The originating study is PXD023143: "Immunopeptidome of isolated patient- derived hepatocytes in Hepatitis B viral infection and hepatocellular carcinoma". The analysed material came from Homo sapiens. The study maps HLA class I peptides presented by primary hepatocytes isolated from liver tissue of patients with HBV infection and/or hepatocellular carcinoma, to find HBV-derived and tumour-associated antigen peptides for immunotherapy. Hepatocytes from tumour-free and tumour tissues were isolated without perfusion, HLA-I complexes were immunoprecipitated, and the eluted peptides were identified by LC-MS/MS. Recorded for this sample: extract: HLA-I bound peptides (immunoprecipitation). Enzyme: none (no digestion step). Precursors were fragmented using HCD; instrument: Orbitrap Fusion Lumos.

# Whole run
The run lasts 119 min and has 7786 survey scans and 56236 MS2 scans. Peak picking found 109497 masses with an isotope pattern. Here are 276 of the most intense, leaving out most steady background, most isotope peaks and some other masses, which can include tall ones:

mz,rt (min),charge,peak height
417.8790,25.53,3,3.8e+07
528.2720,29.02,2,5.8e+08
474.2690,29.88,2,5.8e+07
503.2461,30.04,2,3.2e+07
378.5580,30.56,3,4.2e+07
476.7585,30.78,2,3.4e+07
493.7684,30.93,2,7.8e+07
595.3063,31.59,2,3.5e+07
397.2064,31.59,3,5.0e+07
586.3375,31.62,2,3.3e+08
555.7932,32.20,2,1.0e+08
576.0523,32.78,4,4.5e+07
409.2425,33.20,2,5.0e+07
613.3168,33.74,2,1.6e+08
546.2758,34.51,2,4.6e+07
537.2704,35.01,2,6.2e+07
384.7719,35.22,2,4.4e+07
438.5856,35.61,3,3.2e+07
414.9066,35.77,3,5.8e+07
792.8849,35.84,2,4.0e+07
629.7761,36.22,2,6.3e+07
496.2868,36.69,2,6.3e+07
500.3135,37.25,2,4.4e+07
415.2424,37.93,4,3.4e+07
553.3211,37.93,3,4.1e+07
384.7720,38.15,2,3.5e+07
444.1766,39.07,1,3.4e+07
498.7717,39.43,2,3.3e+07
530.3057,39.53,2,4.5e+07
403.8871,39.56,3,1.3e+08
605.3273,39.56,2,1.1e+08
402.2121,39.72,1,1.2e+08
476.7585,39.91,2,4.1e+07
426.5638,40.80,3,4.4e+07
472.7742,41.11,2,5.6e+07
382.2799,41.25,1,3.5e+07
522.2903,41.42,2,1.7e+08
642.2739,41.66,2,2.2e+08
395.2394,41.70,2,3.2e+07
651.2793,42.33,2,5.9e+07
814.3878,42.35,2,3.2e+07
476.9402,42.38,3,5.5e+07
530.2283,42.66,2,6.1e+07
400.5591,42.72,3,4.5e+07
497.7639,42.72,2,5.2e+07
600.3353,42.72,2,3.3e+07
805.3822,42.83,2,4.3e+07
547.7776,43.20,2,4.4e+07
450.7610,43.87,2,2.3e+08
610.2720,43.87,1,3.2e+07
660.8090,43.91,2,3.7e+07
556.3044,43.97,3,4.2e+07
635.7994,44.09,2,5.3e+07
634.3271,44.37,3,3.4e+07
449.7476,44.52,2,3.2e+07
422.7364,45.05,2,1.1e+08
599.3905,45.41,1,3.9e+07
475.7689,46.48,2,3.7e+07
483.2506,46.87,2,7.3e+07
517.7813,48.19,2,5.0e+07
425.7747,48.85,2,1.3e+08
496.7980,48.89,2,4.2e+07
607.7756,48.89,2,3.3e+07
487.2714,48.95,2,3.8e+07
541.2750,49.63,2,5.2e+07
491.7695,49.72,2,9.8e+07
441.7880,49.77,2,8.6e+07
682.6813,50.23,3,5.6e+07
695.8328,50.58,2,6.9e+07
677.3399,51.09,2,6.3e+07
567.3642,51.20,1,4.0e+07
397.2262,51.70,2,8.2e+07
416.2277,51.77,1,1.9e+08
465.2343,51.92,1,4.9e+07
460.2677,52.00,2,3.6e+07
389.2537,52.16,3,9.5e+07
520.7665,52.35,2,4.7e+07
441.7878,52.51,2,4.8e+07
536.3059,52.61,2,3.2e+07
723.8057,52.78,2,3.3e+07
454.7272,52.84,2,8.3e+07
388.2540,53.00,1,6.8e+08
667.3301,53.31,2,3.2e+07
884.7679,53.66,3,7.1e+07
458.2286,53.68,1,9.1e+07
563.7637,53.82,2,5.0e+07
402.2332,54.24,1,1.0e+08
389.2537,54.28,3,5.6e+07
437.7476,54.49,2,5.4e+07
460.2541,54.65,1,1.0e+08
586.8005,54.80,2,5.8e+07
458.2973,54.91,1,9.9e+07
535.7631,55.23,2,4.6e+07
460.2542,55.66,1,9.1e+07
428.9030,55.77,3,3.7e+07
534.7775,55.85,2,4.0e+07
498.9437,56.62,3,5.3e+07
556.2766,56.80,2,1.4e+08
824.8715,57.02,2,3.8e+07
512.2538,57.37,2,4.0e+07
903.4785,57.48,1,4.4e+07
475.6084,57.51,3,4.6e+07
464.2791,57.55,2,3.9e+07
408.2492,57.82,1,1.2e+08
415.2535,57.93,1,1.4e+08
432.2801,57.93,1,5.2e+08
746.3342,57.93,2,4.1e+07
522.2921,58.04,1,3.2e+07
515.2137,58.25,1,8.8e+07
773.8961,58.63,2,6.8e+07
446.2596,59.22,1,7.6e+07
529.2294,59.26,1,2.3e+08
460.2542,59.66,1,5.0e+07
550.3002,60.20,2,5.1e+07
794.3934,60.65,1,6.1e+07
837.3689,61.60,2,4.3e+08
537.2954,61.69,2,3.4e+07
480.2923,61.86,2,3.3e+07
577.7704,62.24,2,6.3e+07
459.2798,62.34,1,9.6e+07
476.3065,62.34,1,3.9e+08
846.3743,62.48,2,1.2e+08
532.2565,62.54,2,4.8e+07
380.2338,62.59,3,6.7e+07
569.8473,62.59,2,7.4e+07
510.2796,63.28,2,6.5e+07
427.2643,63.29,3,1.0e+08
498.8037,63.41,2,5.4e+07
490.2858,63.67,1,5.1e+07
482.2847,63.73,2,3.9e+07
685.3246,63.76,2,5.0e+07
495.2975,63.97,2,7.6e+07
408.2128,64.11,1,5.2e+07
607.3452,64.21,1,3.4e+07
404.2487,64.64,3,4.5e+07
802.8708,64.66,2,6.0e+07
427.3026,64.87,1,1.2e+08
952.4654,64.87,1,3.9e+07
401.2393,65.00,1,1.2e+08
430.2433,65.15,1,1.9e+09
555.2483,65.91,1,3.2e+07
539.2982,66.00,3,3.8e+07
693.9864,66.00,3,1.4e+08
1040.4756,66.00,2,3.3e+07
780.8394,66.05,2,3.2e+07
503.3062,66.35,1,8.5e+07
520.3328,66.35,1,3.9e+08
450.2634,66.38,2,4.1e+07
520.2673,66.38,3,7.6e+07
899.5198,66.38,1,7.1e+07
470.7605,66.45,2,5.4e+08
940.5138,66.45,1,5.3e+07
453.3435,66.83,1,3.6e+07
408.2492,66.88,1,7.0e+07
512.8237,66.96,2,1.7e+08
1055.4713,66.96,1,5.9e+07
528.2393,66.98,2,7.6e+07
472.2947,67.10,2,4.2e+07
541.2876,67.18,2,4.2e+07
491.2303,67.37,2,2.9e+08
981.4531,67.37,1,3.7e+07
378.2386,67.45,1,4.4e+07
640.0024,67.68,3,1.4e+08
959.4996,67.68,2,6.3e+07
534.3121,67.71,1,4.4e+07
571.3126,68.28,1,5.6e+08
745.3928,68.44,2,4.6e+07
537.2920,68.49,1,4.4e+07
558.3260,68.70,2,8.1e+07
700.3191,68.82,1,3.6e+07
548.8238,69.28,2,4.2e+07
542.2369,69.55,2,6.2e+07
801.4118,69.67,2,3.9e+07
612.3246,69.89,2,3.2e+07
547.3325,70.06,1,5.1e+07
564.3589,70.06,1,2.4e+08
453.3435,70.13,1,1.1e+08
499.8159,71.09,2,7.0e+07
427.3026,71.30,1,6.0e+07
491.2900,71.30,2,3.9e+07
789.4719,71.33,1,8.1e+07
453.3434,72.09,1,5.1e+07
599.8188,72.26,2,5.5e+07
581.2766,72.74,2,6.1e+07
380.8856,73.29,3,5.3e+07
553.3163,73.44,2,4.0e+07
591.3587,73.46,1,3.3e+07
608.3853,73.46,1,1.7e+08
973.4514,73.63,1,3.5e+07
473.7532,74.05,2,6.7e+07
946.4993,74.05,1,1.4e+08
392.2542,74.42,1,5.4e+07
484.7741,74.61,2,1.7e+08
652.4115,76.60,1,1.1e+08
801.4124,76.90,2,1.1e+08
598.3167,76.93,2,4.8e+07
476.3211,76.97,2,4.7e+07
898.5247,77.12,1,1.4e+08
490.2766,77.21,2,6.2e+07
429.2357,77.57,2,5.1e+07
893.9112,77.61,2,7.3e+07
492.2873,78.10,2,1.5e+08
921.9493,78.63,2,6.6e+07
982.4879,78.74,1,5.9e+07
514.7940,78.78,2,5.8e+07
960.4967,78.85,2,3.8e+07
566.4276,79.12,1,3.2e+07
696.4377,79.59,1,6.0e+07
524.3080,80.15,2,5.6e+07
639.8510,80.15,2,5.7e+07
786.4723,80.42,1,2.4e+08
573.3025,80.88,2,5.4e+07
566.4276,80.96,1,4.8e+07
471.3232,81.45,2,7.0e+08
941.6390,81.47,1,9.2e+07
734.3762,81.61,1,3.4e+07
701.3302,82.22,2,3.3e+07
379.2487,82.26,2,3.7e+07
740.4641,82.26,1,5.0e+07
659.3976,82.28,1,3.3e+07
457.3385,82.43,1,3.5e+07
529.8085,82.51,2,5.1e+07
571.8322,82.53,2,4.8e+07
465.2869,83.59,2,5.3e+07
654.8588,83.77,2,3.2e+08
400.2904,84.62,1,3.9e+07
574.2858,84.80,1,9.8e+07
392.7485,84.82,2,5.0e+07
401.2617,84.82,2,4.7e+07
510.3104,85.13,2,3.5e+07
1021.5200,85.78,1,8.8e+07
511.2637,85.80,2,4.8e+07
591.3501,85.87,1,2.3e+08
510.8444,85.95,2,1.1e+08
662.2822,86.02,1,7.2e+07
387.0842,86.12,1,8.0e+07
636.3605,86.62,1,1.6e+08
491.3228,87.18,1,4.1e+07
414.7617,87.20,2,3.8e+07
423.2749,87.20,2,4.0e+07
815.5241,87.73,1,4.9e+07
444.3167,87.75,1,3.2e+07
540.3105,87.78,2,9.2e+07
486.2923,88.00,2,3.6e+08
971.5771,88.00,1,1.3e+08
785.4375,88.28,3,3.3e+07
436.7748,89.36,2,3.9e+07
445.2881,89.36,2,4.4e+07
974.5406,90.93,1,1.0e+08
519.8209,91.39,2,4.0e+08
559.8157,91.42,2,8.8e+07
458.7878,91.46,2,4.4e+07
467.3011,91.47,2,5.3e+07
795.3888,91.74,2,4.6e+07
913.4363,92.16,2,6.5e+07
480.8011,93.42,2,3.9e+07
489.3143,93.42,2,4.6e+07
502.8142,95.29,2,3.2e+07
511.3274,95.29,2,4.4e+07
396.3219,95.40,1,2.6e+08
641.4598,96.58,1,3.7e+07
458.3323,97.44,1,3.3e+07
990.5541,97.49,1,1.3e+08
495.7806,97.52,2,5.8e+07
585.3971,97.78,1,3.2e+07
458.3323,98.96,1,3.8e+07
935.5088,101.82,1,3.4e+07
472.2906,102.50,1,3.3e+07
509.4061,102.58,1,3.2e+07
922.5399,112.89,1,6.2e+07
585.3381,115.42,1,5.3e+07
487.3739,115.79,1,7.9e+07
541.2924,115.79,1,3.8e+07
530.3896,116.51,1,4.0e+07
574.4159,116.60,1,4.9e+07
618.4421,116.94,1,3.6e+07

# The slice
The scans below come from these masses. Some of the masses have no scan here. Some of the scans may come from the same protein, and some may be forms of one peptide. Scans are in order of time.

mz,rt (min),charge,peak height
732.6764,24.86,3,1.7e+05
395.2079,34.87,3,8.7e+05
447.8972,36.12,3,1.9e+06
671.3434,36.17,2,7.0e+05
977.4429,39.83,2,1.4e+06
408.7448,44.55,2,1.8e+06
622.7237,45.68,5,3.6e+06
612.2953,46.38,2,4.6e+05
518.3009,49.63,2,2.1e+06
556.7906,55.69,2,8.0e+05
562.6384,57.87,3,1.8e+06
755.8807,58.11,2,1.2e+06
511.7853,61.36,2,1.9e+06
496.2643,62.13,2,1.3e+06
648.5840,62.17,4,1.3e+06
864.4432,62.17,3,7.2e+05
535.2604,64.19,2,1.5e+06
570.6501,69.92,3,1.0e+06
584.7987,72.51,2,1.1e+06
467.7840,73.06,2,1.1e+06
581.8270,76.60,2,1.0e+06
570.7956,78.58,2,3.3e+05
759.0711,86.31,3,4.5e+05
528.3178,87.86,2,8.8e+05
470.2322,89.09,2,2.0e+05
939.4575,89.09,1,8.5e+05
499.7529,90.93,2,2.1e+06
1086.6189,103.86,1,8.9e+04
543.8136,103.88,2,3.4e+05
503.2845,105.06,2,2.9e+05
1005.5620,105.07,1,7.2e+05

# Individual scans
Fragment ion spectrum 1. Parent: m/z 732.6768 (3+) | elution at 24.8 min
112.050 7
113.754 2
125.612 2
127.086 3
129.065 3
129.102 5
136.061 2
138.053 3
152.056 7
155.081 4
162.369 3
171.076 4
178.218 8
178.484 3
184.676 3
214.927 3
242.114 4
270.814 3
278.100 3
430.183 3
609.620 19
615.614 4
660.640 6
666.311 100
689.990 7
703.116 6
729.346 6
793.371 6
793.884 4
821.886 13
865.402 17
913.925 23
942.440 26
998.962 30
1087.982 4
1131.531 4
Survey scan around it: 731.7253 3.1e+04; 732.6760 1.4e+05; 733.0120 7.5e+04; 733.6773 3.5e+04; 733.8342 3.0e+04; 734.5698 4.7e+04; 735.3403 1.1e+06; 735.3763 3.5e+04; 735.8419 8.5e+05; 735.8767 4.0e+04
Fragment annotation: no ion series assigned
ID: none found

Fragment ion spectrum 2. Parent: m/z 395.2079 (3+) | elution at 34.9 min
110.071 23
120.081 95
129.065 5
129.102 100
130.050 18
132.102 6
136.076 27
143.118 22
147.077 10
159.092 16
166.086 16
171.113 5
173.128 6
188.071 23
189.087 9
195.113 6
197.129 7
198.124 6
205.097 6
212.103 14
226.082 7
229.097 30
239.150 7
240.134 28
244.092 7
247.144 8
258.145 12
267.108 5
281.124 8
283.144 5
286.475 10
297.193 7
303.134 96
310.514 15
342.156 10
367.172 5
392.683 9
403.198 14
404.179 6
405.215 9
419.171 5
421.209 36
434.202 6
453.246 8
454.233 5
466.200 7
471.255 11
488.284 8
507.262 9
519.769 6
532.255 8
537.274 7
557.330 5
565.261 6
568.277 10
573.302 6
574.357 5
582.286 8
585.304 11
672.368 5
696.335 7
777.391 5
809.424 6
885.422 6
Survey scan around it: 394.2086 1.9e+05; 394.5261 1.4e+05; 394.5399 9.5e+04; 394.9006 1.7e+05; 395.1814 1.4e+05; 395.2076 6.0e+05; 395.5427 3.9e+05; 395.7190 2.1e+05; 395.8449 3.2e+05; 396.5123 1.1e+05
Fragment annotation:
147.077,y1
488.284,y4
258.145,b2
421.209,b3
568.277,b4
696.335,b5
129.065,y1-H2O
130.050,y1-NH3
244.092,y2-NH3
471.255,y4-NH3
240.134,b2-H2O
403.198,b3-H2O
404.179,b3-NH3
453.246,b7-H2O^2+
120.081,imm(F)
136.076,imm(Y)
ID: KEYFQKVNQ
Estimated confidence: secure
From: Thioredoxin-dependent peroxide reductase, mitochondrial (PRDX3, P30048)

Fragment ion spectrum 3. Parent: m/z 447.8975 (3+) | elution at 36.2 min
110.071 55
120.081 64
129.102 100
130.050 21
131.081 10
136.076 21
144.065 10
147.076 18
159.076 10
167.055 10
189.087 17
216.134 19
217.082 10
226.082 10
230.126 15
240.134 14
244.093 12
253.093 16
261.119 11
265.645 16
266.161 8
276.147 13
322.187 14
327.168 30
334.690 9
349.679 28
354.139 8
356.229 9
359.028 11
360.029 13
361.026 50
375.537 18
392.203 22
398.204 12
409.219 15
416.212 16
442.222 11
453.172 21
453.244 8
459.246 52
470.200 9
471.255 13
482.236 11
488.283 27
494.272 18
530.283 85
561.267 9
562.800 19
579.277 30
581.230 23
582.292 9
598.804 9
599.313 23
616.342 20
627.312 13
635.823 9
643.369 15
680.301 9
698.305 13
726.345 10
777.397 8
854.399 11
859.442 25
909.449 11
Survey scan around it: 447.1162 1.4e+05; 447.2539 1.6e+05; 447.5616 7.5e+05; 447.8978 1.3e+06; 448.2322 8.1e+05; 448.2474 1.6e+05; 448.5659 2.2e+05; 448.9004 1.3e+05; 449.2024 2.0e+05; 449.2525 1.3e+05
Against scan 2, this peptide measures about 158.07 Da heavier. Shared peaks include scan 2's y1 and y4. Moved by the same mass: scan 2's b2 to 416.212 (b4 here), b3 to 579.277 (b5 here), b4 to 726.345 (b6 here), b5 to 854.399 (b7 here).
Fragment annotation:
147.076,y1
261.119,y2
488.283,y4
616.342,y5
635.823,y10^2+
159.076,b2
416.212,b4
579.277,b5
726.345,b6
854.399,b7
130.050,y1-NH3
244.093,y2-NH3
471.255,y4-NH3
599.313,y5-NH3
909.449,y7-NH3
627.312,y10-NH3^2+
398.204,b4-H2O
561.267,b5-H2O
131.081,a2
442.222,p-NH3^3+
356.229,int(QKV)
120.081,imm(F)
136.076,imm(Y)
ID: ASKEYFQKVNQ
Estimated confidence: secure
From: Thioredoxin-dependent peroxide reductase, mitochondrial (PRDX3, P30048)
Probably mixed in: DTHKSEIAHRF (3+, m/z 447.56): b2 217.082, y2 322.187, b3 354.139, y3 459.246, b4 482.236, y4 530.283, y5 643.369, b6 698.305, y7 859.442

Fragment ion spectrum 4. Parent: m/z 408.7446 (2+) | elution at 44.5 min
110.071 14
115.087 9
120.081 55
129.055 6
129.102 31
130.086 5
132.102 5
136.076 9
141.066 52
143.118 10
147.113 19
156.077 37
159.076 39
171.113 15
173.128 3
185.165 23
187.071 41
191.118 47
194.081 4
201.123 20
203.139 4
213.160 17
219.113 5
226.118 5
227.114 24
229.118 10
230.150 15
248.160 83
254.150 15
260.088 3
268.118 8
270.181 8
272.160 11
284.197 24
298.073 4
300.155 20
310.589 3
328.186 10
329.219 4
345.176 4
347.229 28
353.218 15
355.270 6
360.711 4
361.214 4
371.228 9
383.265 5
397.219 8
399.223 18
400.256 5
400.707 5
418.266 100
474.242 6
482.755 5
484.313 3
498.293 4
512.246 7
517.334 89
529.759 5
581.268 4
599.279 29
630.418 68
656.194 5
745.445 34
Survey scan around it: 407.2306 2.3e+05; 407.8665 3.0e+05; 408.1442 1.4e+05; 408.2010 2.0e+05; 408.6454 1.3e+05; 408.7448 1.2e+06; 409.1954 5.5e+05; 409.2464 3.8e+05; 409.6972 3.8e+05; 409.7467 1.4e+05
Fragment annotation:
147.113,y1
248.160,y2
347.229,y3
418.266,y4
517.334,y5
630.418,y6
745.445,y7
187.071,b2
300.155,b3
399.223,b4
129.102,y1-H2O
130.086,y1-NH3
230.150,y2-H2O
329.219,y3-H2O
400.256,y4-H2O
201.123,y4-NH3^2+
159.076,a2
272.160,a3
371.228,a4
143.118,int(VA-CO)
171.113,int(VA)
185.165,int(LV-CO)
213.160,int(LV)
229.118,int(DL)
270.181,int(VAV)
284.197,int(LVA)
328.186,int(DLV)
383.265,int(LVAV)
ID: ADLVAVTK
Estimated confidence: secure
From: Methylmalonic aciduria type A protein, mitochondrial (MMAA, Q8IVH4)

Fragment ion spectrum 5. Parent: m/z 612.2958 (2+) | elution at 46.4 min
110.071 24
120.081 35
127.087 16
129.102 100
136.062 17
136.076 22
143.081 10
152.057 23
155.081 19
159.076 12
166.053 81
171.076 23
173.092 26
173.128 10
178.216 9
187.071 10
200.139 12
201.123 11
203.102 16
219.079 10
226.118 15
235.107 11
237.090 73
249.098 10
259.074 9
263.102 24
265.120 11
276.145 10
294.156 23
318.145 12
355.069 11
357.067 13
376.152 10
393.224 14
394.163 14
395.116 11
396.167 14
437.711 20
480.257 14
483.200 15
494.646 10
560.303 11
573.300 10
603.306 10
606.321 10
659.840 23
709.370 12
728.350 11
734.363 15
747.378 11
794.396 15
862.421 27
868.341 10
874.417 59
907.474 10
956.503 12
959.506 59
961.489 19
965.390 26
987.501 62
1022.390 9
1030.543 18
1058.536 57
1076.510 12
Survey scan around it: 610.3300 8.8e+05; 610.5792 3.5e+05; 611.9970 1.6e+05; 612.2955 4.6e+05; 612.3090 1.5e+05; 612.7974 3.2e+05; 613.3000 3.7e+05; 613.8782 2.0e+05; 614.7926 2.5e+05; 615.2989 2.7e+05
Fragment annotation:
166.053,y1
237.090,y2
734.363,y6
862.421,y7
961.489,y8
1076.510,y9
263.102,b2
874.417,b7
437.711,b7^2+
987.501,b8
1058.536,b9
173.092,y2-CH4SO
219.079,y2-H2O
235.107,a2
959.506,a8
1030.543,a9
120.081,imm(F)
ID: FDVQRNNIAM(ox)
Estimated confidence: secure
From: ATP synthase peripheral stalk subunit b, mitochondrial (ATP5PB, P24539)

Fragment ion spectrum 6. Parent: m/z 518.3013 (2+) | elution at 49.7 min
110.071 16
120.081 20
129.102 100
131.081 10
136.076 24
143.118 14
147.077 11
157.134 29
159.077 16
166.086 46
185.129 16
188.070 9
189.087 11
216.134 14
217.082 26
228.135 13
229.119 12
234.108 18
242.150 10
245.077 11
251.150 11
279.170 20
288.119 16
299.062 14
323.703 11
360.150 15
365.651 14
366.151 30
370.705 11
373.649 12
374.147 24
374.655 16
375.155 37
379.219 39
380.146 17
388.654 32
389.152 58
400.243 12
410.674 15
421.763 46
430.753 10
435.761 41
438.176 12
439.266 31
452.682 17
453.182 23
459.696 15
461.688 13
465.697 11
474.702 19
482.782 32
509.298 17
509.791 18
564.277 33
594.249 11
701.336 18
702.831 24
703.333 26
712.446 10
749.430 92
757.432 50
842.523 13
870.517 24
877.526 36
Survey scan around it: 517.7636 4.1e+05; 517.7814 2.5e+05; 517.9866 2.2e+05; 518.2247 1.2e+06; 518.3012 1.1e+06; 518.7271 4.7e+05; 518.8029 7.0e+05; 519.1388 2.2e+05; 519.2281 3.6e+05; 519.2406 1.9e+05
Fragment annotation:
166.086,y1
279.170,y2
749.430,y6
877.526,y7
439.266,y7^2+
482.782,y8^2+
159.077,b2
757.432,b7
379.219,b7^2+
870.517,b8
435.761,b8^2+
430.753,y7-NH3^2+
370.705,b7-NH3^2+
131.081,a2
842.523,a8
509.298,p-H2O^2+
509.791,p-NH3^2+
120.081,imm(F)
ID: ASKSRVQLF
Estimated confidence: secure
From: Deoxynucleoside triphosphate triphosphohydrolase SAMHD1 (SAMHD1, Q9Y3Z3)

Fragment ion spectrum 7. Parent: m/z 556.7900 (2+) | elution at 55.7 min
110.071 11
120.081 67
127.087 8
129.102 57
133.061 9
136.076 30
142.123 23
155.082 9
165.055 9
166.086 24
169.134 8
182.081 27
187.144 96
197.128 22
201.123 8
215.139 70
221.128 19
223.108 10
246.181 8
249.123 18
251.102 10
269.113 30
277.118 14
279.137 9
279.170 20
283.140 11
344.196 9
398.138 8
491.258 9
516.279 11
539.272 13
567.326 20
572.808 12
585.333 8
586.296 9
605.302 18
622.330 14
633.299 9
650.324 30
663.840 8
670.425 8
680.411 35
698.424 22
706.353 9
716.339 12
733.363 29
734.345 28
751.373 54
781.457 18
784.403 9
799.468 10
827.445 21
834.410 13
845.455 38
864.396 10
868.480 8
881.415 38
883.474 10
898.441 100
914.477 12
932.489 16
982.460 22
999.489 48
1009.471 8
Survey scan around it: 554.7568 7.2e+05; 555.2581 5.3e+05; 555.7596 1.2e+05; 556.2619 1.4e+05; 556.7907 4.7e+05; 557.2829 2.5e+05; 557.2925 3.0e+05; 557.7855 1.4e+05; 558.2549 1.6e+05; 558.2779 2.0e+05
Fragment annotation:
166.086,y1
650.324,y5
751.373,y6
898.441,y7
999.489,y8
215.139,b2
277.118,y2-NH3
633.299,y5-NH3
733.363,y6-H2O
734.345,y6-NH3
881.415,y7-NH3
982.460,y8-NH3
197.128,b2-H2O
344.196,b3-H2O
187.144,a2
221.128,int(TF-CO)
249.123,int(TF)
491.258,int(FTKN)
120.081,imm(F)
ID: ITFTKNNQF
Estimated confidence: secure
From: Polypyrimidine tract-binding protein 1 (PTBP1, P26599) (or a close relative)

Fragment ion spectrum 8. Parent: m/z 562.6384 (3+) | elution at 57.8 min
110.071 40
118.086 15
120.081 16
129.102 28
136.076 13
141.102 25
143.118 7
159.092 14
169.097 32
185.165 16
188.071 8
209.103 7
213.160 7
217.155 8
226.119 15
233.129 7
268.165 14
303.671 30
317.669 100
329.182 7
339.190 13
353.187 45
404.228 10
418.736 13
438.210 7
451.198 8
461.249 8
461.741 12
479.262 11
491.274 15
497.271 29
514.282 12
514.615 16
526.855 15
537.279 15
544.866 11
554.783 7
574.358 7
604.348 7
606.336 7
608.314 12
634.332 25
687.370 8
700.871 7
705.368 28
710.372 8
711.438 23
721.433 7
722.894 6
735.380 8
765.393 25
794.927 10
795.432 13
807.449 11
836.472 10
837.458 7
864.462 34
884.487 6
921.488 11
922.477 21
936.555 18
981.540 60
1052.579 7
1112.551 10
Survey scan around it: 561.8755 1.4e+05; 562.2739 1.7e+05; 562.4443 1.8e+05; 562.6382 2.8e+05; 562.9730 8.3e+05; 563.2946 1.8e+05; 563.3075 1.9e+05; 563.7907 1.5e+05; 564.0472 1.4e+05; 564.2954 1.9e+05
Fragment annotation:
118.086,y1
217.155,y2
574.358,y6
884.487,y8
981.540,y9
491.274,y9^2+
1052.579,y10
794.927,y15^2+
169.097,b2
268.165,b3
497.271,b5
634.332,b6
317.669,b6^2+
705.368,b7
353.187,b7^2+
1112.551,b10
735.380,b14^2+
700.871,y13-H2O^2+
479.262,b5-H2O
141.102,a2
606.336,a6
209.103,int(HA)
329.182,int(VTQ)
438.210,int(TQHA)
110.071,imm(H)
120.081,imm(F)
136.076,imm(Y)
795.432,y15^2+ M+1
ID: PAVTQHAPYFKGTAVV
Estimated confidence: secure
From: Thioredoxin-dependent peroxide reductase, mitochondrial (PRDX3, P30048)

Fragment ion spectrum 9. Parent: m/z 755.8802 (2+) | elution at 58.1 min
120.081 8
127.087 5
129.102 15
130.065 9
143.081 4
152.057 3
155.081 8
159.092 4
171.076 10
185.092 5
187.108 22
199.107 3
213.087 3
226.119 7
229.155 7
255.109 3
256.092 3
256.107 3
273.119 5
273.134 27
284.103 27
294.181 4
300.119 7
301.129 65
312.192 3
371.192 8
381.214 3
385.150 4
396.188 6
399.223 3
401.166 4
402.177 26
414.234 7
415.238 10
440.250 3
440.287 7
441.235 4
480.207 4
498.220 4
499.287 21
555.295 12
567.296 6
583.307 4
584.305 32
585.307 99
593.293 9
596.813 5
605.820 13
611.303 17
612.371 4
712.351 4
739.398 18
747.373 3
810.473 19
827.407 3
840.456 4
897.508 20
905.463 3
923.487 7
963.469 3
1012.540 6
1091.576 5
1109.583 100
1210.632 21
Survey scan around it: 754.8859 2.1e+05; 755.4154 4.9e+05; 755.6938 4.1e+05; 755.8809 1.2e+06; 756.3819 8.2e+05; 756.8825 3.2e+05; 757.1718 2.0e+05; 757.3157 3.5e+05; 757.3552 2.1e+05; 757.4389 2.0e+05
Fragment annotation:
187.108,y2
371.192,y4
499.287,y5
612.371,y6
810.473,y8
897.508,y9
1012.540,y10
1109.583,y11
555.295,y11^2+
1210.632,y12
605.820,y12^2+
301.129,b2
402.177,b3
440.250,y9-H2O^2+
1091.576,y11-H2O
596.813,y12-H2O^2+
284.103,b2-NH3
385.150,b3-NH3
273.134,a2
747.373,p-NH3^2+
185.092,int(SP)
199.107,int(TP)
213.087,int(PD)
294.181,int(PTI-H2O)
300.119,int(PDS)
312.192,int(PTI)
399.223,int(SPTI)
401.166,int(TPDS)
440.287,int(PTIK)
498.220,int(PDSPT)
611.303,int(PDSPTI)
159.092,imm(W)
ID: NWTPDSPTIKPSPA
Estimated confidence: secure
From: Thioredoxin-dependent peroxide reductase, mitochondrial (PRDX3, P30048)

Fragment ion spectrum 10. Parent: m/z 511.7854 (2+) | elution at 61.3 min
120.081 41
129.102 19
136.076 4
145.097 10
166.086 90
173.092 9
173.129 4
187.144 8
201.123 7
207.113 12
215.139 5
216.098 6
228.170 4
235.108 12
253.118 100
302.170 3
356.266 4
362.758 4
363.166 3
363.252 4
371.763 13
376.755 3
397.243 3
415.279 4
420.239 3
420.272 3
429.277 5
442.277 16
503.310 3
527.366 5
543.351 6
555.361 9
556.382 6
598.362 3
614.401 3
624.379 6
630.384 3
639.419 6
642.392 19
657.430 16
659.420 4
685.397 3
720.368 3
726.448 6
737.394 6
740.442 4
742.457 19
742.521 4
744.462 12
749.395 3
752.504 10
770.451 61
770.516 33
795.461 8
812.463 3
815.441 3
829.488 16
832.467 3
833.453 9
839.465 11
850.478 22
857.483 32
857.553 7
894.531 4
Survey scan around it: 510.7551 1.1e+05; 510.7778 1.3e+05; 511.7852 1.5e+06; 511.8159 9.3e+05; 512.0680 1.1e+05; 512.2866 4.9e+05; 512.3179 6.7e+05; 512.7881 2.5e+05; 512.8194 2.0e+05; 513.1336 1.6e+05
Fragment annotation:
166.086,y1
253.118,y2
737.394,y6
850.478,y7
173.092,b2
442.277,b4
555.361,b5
642.392,b6
770.451,b7
857.483,b8
235.108,y2-H2O
363.166,y3-H2O
720.368,y6-NH3
832.467,y7-H2O
833.453,y7-NH3
624.379,b6-H2O
839.465,b8-H2O
420.239,b8-H2O^2+
145.097,a2
527.366,a5
614.401,a6
742.457,a7
829.488,a8
173.129,int(IS-CO)
187.144,int(TL-CO)
201.123,int(IS)
215.139,int(TL)
216.098,int(SQ)
120.081,imm(F)
ID: ATLRISQSF
Estimated confidence: secure
From: Adhesion G protein-coupled receptor L4 (ADGRL4, Q9HBW9)
Probably mixed in: KVKSLTISF (2+, m/z 511.82): b2 228.170, b3 356.266, b5 556.382, b6 657.430, b7 770.516, y7 795.461, y8 894.531

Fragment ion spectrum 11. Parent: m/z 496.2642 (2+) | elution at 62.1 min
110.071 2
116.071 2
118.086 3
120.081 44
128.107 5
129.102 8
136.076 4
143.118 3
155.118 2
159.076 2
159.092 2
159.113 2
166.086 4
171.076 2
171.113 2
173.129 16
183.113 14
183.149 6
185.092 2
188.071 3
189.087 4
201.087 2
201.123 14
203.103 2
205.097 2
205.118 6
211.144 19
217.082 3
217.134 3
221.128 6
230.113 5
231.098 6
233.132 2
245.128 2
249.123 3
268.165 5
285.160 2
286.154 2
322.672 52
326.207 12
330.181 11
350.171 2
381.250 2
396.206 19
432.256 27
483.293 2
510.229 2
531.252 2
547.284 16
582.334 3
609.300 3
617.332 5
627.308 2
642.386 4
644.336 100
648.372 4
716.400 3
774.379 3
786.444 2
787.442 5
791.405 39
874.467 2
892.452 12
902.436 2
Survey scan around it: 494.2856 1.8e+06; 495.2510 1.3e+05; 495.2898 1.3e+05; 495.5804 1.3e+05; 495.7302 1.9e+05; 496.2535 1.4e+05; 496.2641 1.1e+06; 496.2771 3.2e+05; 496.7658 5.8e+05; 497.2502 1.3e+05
Fragment annotation:
432.256,y4
547.284,y5
644.336,y6
322.672,y6^2+
791.405,y7
396.206,y7^2+
892.452,y8
201.123,b2
627.308,y6-NH3
774.379,y7-NH3
183.113,b2-H2O
330.181,b3-H2O
173.129,a2
217.134,int(FP-CO)
221.128,int(TF-CO)
245.128,int(FP)
249.123,int(TF)
120.081,imm(F)
ID: VTFPDGRSL
Estimated confidence: secure
From: Cytochrome P450 4A11 (CYP4A11, Q02928) (or a close relative)

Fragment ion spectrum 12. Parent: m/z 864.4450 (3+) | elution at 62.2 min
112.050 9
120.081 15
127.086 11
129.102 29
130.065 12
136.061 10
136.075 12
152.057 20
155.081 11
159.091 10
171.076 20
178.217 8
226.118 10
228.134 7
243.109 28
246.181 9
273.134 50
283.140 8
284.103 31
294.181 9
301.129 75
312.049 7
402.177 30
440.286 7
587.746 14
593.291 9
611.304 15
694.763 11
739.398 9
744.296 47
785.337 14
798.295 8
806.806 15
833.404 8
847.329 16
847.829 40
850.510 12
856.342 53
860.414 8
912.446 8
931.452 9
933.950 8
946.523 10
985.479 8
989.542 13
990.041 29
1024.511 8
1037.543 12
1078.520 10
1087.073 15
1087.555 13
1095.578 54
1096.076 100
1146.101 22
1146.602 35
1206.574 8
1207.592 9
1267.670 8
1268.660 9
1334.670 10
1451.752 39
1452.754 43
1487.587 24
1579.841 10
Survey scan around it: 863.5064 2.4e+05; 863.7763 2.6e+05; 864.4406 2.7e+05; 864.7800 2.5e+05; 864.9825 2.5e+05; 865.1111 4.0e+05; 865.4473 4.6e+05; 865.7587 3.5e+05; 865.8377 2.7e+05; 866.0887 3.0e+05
Compared with scan 9, this peptide measures about 1080.57 Da heavier. The peaks in common include that scan's b2 and b3. Shifted by that mass, divided by the ion's charge: scan 9's y2 to 1267.670 (y11 here), y4 to 1451.752 (y13 here), y5 to 1579.841 (y14 here), y11^2+ to 1095.578 (y20^2+ here), y12^2+ to 1146.101 (y21^2+ here).
Fragment annotation:
246.181,y2
1267.670,y11
1451.752,y13
1579.841,y14
989.542,y18^2+
1095.578,y20^2+
1146.101,y21^2+
301.129,b2
402.177,b3
1087.073,y20-NH3^2+
284.103,b2-NH3
273.134,a2
440.286,int(PTIK)
611.304,int(PDSPTI)
120.081,imm(F)
136.075,imm(Y)
159.091,imm(W)
990.041,y18^2+ M+1
1096.076,y20^2+ M+1
1146.602,y21^2+ M+1
1452.754,y13 M+1
ID: NWTPDSPTIKPSPAASKEYFQKV
Estimated confidence: probable
From: Thioredoxin-dependent peroxide reductase, mitochondrial (PRDX3, P30048)

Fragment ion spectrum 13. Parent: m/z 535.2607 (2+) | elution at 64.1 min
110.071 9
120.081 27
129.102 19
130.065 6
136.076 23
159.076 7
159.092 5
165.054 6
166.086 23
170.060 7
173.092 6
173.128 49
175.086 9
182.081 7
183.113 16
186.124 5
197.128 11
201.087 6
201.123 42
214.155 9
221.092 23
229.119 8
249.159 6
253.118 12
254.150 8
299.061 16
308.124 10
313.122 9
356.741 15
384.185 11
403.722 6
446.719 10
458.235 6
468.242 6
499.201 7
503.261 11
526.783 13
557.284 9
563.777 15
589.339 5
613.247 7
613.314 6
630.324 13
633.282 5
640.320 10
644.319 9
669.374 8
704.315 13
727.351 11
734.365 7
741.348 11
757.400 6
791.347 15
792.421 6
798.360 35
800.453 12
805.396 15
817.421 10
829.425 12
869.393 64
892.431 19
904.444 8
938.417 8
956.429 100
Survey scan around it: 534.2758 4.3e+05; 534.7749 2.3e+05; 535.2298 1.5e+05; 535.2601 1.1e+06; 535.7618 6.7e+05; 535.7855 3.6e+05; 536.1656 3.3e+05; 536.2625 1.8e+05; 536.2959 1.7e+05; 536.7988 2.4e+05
Fragment annotation:
166.086,y1
313.122,y2
499.201,y3
613.247,y4
798.360,y6
869.393,y7
956.429,y8
201.123,b2
757.400,b7
734.365,y6-CH4SO
805.396,y7-CH4SO
892.431,y8-CH4SO
938.417,y8-H2O
183.113,b2-H2O
254.150,b3-H2O
173.128,a2
503.261,p-CH4SO^2+
159.076,int(SA)
186.124,int(GK)
120.081,imm(F)
159.092,imm(W)
ID: ISAGKNWM(ox)F
Estimated confidence: secure
From: Calcium homeostasis endoplasmic reticulum protein (CHERP, Q8IWX8)

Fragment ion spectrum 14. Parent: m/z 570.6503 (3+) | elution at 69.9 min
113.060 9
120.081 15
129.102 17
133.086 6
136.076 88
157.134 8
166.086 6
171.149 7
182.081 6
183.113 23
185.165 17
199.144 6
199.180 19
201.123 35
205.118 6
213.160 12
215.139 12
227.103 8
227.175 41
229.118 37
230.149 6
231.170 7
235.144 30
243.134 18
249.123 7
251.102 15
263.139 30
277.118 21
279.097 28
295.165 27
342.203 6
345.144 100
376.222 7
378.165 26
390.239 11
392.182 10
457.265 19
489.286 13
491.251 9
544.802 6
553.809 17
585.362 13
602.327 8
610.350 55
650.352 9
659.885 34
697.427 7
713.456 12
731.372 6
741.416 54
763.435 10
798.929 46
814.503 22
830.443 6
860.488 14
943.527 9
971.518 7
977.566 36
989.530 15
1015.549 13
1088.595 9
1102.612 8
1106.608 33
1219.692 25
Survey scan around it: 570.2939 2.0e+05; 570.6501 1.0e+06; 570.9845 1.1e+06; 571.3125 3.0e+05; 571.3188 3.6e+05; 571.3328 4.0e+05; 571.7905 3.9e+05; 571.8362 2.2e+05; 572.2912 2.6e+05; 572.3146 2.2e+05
Fragment annotation:
231.170,y2
457.265,y4
585.362,y5
713.456,y6
814.503,y7
977.566,y8
489.286,y8^2+
1106.608,y9
553.809,y9^2+
1219.692,y10
610.350,y10^2+
659.885,y11^2+
741.416,y12^2+
798.929,y13^2+
229.118,b2
392.182,b3
491.251,b4
213.160,y2-H2O
342.203,y3-H2O
1088.595,y9-H2O
544.802,y9-H2O^2+
201.123,a2
215.139,int(IE-CO)
227.103,int(PE)
230.149,int(TK)
235.144,int(YV-CO)
243.134,int(IE)
251.102,int(DY-CO)
263.139,int(YV)
279.097,int(DY)
376.222,int(YVI)
378.165,int(DYV)
136.076,imm(Y)
ID: LDYVIEYTKKPELV
Estimated confidence: secure
From: Carnitine O-acetyltransferase (CRAT, P43155)

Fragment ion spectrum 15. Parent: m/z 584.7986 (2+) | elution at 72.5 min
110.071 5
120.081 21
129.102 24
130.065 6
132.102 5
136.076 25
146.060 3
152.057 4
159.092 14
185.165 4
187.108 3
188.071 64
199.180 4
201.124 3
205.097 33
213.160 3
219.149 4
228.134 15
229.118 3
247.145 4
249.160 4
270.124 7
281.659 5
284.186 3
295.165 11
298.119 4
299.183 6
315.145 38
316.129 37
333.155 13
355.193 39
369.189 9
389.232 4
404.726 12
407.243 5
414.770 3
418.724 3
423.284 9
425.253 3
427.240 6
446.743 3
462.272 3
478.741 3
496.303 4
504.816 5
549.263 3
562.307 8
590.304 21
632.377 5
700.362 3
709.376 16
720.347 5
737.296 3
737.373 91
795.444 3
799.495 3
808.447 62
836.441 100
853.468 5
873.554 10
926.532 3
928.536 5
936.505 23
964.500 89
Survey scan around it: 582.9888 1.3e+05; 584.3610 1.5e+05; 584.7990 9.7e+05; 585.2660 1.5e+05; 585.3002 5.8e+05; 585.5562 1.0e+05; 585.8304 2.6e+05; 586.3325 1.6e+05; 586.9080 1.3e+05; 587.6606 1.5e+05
Fragment annotation:
205.097,y1
333.155,y2
299.183,b3
427.240,b4
590.304,b5
737.373,b6
369.189,b6^2+
836.441,b7
418.724,b7^2+
964.500,b8
315.145,y2-H2O
316.129,y2-NH3
720.347,b6-NH3
562.307,a5
709.376,a6
808.447,a7
936.505,a8
219.149,int(FV-CO)
228.134,int(VQ)
247.145,int(FV)
120.081,imm(F)
136.076,imm(Y)
159.092,imm(W)
ID: AARQYFVQW
Estimated confidence: secure
From: Deoxynucleoside triphosphate triphosphohydrolase SAMHD1 (SAMHD1, Q9Y3Z3)

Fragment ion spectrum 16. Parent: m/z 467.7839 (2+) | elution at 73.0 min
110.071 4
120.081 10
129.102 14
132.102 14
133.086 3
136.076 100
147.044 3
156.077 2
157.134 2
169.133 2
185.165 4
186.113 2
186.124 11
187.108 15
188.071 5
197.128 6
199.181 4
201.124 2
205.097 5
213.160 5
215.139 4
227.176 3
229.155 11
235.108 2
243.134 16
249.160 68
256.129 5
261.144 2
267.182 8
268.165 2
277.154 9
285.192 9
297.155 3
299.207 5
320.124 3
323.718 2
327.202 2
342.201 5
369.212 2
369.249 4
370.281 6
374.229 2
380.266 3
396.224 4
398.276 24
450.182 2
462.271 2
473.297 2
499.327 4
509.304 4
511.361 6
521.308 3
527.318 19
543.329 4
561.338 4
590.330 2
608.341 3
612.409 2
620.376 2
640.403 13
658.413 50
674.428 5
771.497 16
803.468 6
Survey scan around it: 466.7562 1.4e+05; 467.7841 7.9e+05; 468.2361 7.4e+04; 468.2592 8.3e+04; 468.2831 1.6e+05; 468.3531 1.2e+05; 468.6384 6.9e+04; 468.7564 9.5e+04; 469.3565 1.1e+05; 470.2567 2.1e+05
Fragment annotation:
132.102,y1
261.144,y2
374.229,y3
473.297,y4
658.413,y6
771.497,y7
277.154,b2
462.271,b4
561.338,b5
674.428,b6
803.468,b7
243.134,y2-H2O
640.403,y6-H2O
543.329,b5-H2O
249.160,a2
185.165,int(VL-CO)
186.124,int(GK)
213.160,int(VL)
285.192,int(GKV)
299.207,int(LGK)
342.201,int(VLE)
398.276,int(LGKV)
136.076,imm(Y)
ID: YLGKVLEL
Estimated confidence: secure
From: Clustered mitochondria protein homolog (CLUH, O75153)

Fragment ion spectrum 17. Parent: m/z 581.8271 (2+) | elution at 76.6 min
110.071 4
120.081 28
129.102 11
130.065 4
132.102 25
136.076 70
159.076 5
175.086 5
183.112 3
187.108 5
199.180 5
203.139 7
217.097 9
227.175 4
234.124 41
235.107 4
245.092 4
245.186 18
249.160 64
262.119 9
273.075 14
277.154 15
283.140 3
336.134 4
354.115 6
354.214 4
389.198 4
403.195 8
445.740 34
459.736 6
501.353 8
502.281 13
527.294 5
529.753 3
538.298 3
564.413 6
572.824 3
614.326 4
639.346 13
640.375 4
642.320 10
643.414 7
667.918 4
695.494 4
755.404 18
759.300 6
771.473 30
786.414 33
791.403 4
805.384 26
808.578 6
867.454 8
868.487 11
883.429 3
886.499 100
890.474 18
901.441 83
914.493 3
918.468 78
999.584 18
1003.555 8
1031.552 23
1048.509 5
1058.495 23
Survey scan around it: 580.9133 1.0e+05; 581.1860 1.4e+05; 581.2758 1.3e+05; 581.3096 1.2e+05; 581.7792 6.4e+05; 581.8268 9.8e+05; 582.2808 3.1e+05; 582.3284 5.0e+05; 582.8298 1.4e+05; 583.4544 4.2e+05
Fragment annotation:
132.102,y1
245.186,y2
643.414,y5
771.473,y6
886.499,y7
999.584,y8
277.154,b2
805.384,b6
403.195,b6^2+
918.468,b7
459.736,b7^2+
1031.552,b8
227.175,y2-H2O
868.487,y7-H2O
901.441,b7-NH3
249.160,a2
890.474,a7
1003.555,a8
572.824,p-H2O^2+
527.294,int(QREL)
136.076,imm(Y)
ID: YLDQRELLL
Estimated confidence: secure
From: Conserved oligomeric Golgi complex subunit 3 (COG3, Q96JB2)

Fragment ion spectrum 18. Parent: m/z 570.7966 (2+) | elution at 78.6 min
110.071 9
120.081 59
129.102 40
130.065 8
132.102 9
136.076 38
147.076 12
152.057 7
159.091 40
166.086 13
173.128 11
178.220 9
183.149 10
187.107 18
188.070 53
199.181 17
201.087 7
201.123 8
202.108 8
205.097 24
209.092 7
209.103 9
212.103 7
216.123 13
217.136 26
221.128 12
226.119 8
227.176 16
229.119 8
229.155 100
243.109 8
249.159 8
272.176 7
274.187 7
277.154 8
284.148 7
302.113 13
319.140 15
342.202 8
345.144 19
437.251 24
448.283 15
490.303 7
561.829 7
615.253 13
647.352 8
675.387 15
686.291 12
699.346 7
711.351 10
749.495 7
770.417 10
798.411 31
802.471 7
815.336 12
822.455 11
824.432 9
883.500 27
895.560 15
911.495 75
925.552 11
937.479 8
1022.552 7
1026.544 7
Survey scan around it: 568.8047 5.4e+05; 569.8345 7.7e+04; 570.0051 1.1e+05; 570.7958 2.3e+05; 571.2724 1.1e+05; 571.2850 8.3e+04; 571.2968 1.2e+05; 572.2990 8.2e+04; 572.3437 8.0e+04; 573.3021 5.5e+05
Fragment annotation:
205.097,y1
319.140,y2
490.303,b4
675.387,b6
822.455,b7
302.113,y2-NH3
221.128,a2
120.081,imm(F)
159.091,imm(W)
ID: FTKINAFNW
Estimated confidence: probable
From: FERM, ARHGEF and pleckstrin domain-containing protein 1 (FARP1, Q9Y4F1)

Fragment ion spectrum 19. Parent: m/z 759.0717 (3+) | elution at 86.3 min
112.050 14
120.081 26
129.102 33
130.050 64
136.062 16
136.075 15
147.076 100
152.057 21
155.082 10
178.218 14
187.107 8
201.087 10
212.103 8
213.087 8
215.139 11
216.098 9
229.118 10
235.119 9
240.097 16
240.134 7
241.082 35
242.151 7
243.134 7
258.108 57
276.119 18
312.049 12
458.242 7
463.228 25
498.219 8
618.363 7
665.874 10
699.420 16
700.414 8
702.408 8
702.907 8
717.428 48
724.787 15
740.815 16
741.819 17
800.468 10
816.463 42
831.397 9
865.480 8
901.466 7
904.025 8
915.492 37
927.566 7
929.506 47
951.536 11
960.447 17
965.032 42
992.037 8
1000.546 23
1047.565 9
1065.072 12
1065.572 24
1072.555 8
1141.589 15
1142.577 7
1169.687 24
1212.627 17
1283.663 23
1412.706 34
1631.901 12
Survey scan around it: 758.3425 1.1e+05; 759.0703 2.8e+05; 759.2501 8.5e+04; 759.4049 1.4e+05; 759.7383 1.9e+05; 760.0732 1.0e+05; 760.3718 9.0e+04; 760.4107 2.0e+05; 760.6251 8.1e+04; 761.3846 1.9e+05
Fragment annotation:
147.076,y1
276.119,y2
618.363,b5
717.428,b6
927.566,b8
1169.687,b10
702.408,b12^2+
1631.901,b14
816.463,b14^2+
929.506,b16^2+
965.032,b17^2+
1000.546,b18^2+
1065.072,b19^2+
130.050,y1-NH3
258.108,y2-H2O
699.420,b6-H2O
700.414,b6-NH3
992.037,b18-NH3^2+
201.087,int(EA)
213.087,int(DP)
215.139,int(LE-CO)
229.118,int(LD)
235.119,int(PH)
242.151,int(IQ)
243.134,int(LE)
463.228,int(PHLD)
498.219,int(PEAAE)
120.081,imm(F)
702.907,b12^2+ M+1
1065.572,b19^2+ M+1
ID: KIQFTVPLLEPHLDPEAAEQ
Estimated confidence: secure
From: Protein phosphatase 1 regulatory subunit 1A (PPP1R1A, Q13522)

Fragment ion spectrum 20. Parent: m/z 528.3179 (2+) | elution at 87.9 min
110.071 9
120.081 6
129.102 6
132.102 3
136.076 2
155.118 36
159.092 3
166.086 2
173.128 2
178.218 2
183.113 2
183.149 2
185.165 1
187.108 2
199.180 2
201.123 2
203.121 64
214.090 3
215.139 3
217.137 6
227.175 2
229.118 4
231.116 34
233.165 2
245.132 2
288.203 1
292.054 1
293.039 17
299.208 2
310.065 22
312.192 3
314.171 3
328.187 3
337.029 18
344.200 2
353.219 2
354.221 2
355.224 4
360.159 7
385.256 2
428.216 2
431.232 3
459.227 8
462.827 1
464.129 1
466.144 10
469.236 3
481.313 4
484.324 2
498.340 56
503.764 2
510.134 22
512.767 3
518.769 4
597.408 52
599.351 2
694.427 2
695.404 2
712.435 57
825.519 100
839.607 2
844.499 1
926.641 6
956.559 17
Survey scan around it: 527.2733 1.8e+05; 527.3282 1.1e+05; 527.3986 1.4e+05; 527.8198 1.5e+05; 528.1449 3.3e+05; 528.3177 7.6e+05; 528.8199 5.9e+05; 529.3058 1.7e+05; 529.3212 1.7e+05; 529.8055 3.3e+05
Fragment annotation:
132.102,y1
288.203,y2
498.340,y4
597.408,y5
299.208,y5^2+
712.435,y6
825.519,y7
956.559,y8
231.116,b2
344.200,b3
459.227,b4
481.313,y4-NH3
694.427,y6-H2O
695.404,y6-NH3
203.121,a2
431.232,a4
201.123,int(LD-CO)
217.137,int(ML-CO)
229.118,int(LD)
245.132,int(ML)
328.187,int(LDV)
360.159,int(MLD)
ID: VMLDVPIRL
Estimated confidence: secure
From: Ras GTPase-activating protein nGAP (RASAL2, Q9UJF2)

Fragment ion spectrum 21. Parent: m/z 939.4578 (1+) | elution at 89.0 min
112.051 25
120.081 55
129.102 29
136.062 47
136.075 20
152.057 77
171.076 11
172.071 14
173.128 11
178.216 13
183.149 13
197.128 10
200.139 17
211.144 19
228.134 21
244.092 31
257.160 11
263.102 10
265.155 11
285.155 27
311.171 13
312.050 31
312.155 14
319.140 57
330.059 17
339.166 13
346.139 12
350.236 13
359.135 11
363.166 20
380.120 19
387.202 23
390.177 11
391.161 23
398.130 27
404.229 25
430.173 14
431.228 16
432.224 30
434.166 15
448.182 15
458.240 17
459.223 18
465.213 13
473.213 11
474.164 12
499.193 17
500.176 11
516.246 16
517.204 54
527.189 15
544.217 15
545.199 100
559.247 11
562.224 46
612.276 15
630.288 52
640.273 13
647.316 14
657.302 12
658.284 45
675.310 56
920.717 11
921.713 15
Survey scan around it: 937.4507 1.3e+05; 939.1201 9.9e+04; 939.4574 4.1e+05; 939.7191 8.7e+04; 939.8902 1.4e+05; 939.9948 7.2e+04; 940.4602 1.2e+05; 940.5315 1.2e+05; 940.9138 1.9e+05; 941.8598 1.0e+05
Fragment annotation:
265.155,y2
244.092,b3
391.161,b4
448.182,b5
562.224,b6
675.310,b7
430.173,b5-H2O
544.217,b6-H2O
545.199,b6-NH3
657.302,b7-H2O
658.284,b7-NH3
363.166,a4
647.316,a7
285.155,int(GNI)
319.140,int(FGN)
432.224,int(FGNI)
434.166,int(DFGN)
120.081,imm(F)
ID: AGDFGNIFV
Estimated confidence: probable
From: Synaptotagmin-like protein 4 (SYTL4, Q96C24)

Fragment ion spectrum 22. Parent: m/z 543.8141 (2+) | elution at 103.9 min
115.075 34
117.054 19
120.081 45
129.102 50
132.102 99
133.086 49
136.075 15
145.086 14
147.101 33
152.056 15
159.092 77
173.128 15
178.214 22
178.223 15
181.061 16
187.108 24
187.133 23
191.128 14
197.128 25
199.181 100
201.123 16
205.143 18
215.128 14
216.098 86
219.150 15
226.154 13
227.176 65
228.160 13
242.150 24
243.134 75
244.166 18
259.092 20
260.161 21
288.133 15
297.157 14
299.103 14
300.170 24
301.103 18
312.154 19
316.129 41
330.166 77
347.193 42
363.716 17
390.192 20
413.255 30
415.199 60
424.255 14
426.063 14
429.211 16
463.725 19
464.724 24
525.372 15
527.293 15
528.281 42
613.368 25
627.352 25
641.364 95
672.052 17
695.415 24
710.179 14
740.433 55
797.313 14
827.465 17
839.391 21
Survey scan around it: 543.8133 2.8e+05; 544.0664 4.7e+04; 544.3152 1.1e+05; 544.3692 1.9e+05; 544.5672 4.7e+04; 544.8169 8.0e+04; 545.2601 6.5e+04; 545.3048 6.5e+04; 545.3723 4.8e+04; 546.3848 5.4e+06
Fragment annotation:
132.102,y1
260.161,y2
347.193,y3
227.176,b2
413.255,b3
641.364,b5
740.433,b6
827.465,b7
242.150,y2-H2O
243.134,y2-NH3
330.166,y3-NH3
199.181,a2
613.368,a5
415.199,int(WEV)
429.211,int(LWE)
528.281,int(LWEV)
159.092,imm(W)
ID: LLWEVVSQL
Estimated confidence: secure
From: Ras GTPase-activating protein nGAP (RASAL2, Q9UJF2)

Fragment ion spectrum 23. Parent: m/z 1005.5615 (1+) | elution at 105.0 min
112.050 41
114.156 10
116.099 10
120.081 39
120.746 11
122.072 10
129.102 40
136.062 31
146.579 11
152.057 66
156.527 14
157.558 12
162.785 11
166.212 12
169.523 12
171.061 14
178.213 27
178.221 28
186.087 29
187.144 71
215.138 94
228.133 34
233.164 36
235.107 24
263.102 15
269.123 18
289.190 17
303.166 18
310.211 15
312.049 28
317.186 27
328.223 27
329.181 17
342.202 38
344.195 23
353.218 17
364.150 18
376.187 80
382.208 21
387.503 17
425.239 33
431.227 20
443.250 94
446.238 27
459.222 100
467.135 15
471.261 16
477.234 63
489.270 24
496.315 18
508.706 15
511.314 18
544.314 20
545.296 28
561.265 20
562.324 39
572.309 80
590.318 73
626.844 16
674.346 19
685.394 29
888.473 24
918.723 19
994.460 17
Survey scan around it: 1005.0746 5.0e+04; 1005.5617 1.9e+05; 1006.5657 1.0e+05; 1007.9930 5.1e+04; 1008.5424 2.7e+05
Fragment annotation:
303.166,y3
215.138,b2
328.223,b3
443.250,b4
590.318,b5
888.473,b8
425.239,b4-H2O
572.309,b5-H2O
685.394,b6-H2O
187.144,a2
562.324,a5
342.202,int(LLD)
376.187,int(LDF)
446.238,int(FINA)
489.270,int(LLDF)
120.081,imm(F)
ID: TLLDFINAV
Estimated confidence: secure
From: Ubiquitin-like modifier-activating enzyme 6 (UBA6, A0AVT1)

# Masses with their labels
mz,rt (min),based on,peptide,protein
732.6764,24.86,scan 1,not assigned,-
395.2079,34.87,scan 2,KEYFQKVNQ,PRDX3
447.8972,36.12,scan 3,ASKEYFQKVNQ,PRDX3
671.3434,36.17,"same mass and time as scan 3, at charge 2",ASKEYFQKVNQ,PRDX3
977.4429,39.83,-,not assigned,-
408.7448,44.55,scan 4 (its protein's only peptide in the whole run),ADLVAVTK,MMAA (rests on one peptide)
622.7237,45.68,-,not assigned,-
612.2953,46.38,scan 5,FDVQRNNIAM(ox),ATP5PB
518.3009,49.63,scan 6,ASKSRVQLF,SAMHD1
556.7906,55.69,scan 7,ITFTKNNQF,PTBP1 (or a close relative)
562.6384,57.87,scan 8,PAVTQHAPYFKGTAVV,PRDX3
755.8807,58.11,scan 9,NWTPDSPTIKPSPA,PRDX3
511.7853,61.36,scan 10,ATLRISQSF,ADGRL4
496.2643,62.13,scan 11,VTFPDGRSL,CYP4A11 (or a close relative)
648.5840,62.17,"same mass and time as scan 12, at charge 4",NWTPDSPTIKPSPAASKEYFQKV,PRDX3
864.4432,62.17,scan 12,NWTPDSPTIKPSPAASKEYFQKV,PRDX3
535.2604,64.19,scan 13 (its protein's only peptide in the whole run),ISAGKNWM(ox)F,CHERP (rests on one peptide)
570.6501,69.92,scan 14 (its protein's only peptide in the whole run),LDYVIEYTKKPELV,CRAT (rests on one peptide)
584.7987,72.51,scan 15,AARQYFVQW,SAMHD1
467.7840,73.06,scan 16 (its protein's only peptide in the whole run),YLGKVLEL,CLUH (rests on one peptide)
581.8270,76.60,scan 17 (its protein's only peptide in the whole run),YLDQRELLL,COG3 (rests on one peptide)
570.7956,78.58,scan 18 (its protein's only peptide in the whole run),FTKINAFNW,FARP1 (rests on one peptide)
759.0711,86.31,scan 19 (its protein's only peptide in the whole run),KIQFTVPLLEPHLDPEAAEQ,PPP1R1A (rests on one peptide)
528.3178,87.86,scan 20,VMLDVPIRL,RASAL2
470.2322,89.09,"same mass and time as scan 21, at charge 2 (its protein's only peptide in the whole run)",AGDFGNIFV,SYTL4 (rests on one peptide)
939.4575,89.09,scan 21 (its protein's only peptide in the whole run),AGDFGNIFV,SYTL4 (rests on one peptide)
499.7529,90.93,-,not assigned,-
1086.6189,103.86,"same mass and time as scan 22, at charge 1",LLWEVVSQL,RASAL2
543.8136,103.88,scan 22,LLWEVVSQL,RASAL2
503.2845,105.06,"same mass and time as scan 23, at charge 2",TLLDFINAV,UBA6
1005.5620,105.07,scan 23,TLLDFINAV,UBA6

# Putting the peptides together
- Scans 2, 3, 8, 9 and 12: 5 peptides of Thioredoxin-dependent peroxide reductase, mitochondrial (PRDX3, P30048). These scans cover residues 63-78 and 232-256 of its 256 residues.
- Scans 6 and 15: 2 peptides of Deoxynucleoside triphosphate triphosphohydrolase SAMHD1 (SAMHD1, Q9Y3Z3). These scans cover residues 564-572 and 613-621 of its 626 residues.
- Scans 20 and 22: 2 peptides of Ras GTPase-activating protein nGAP (RASAL2, Q9UJF2). These scans cover residues 579-587 and 725-733 of its 1139 residues.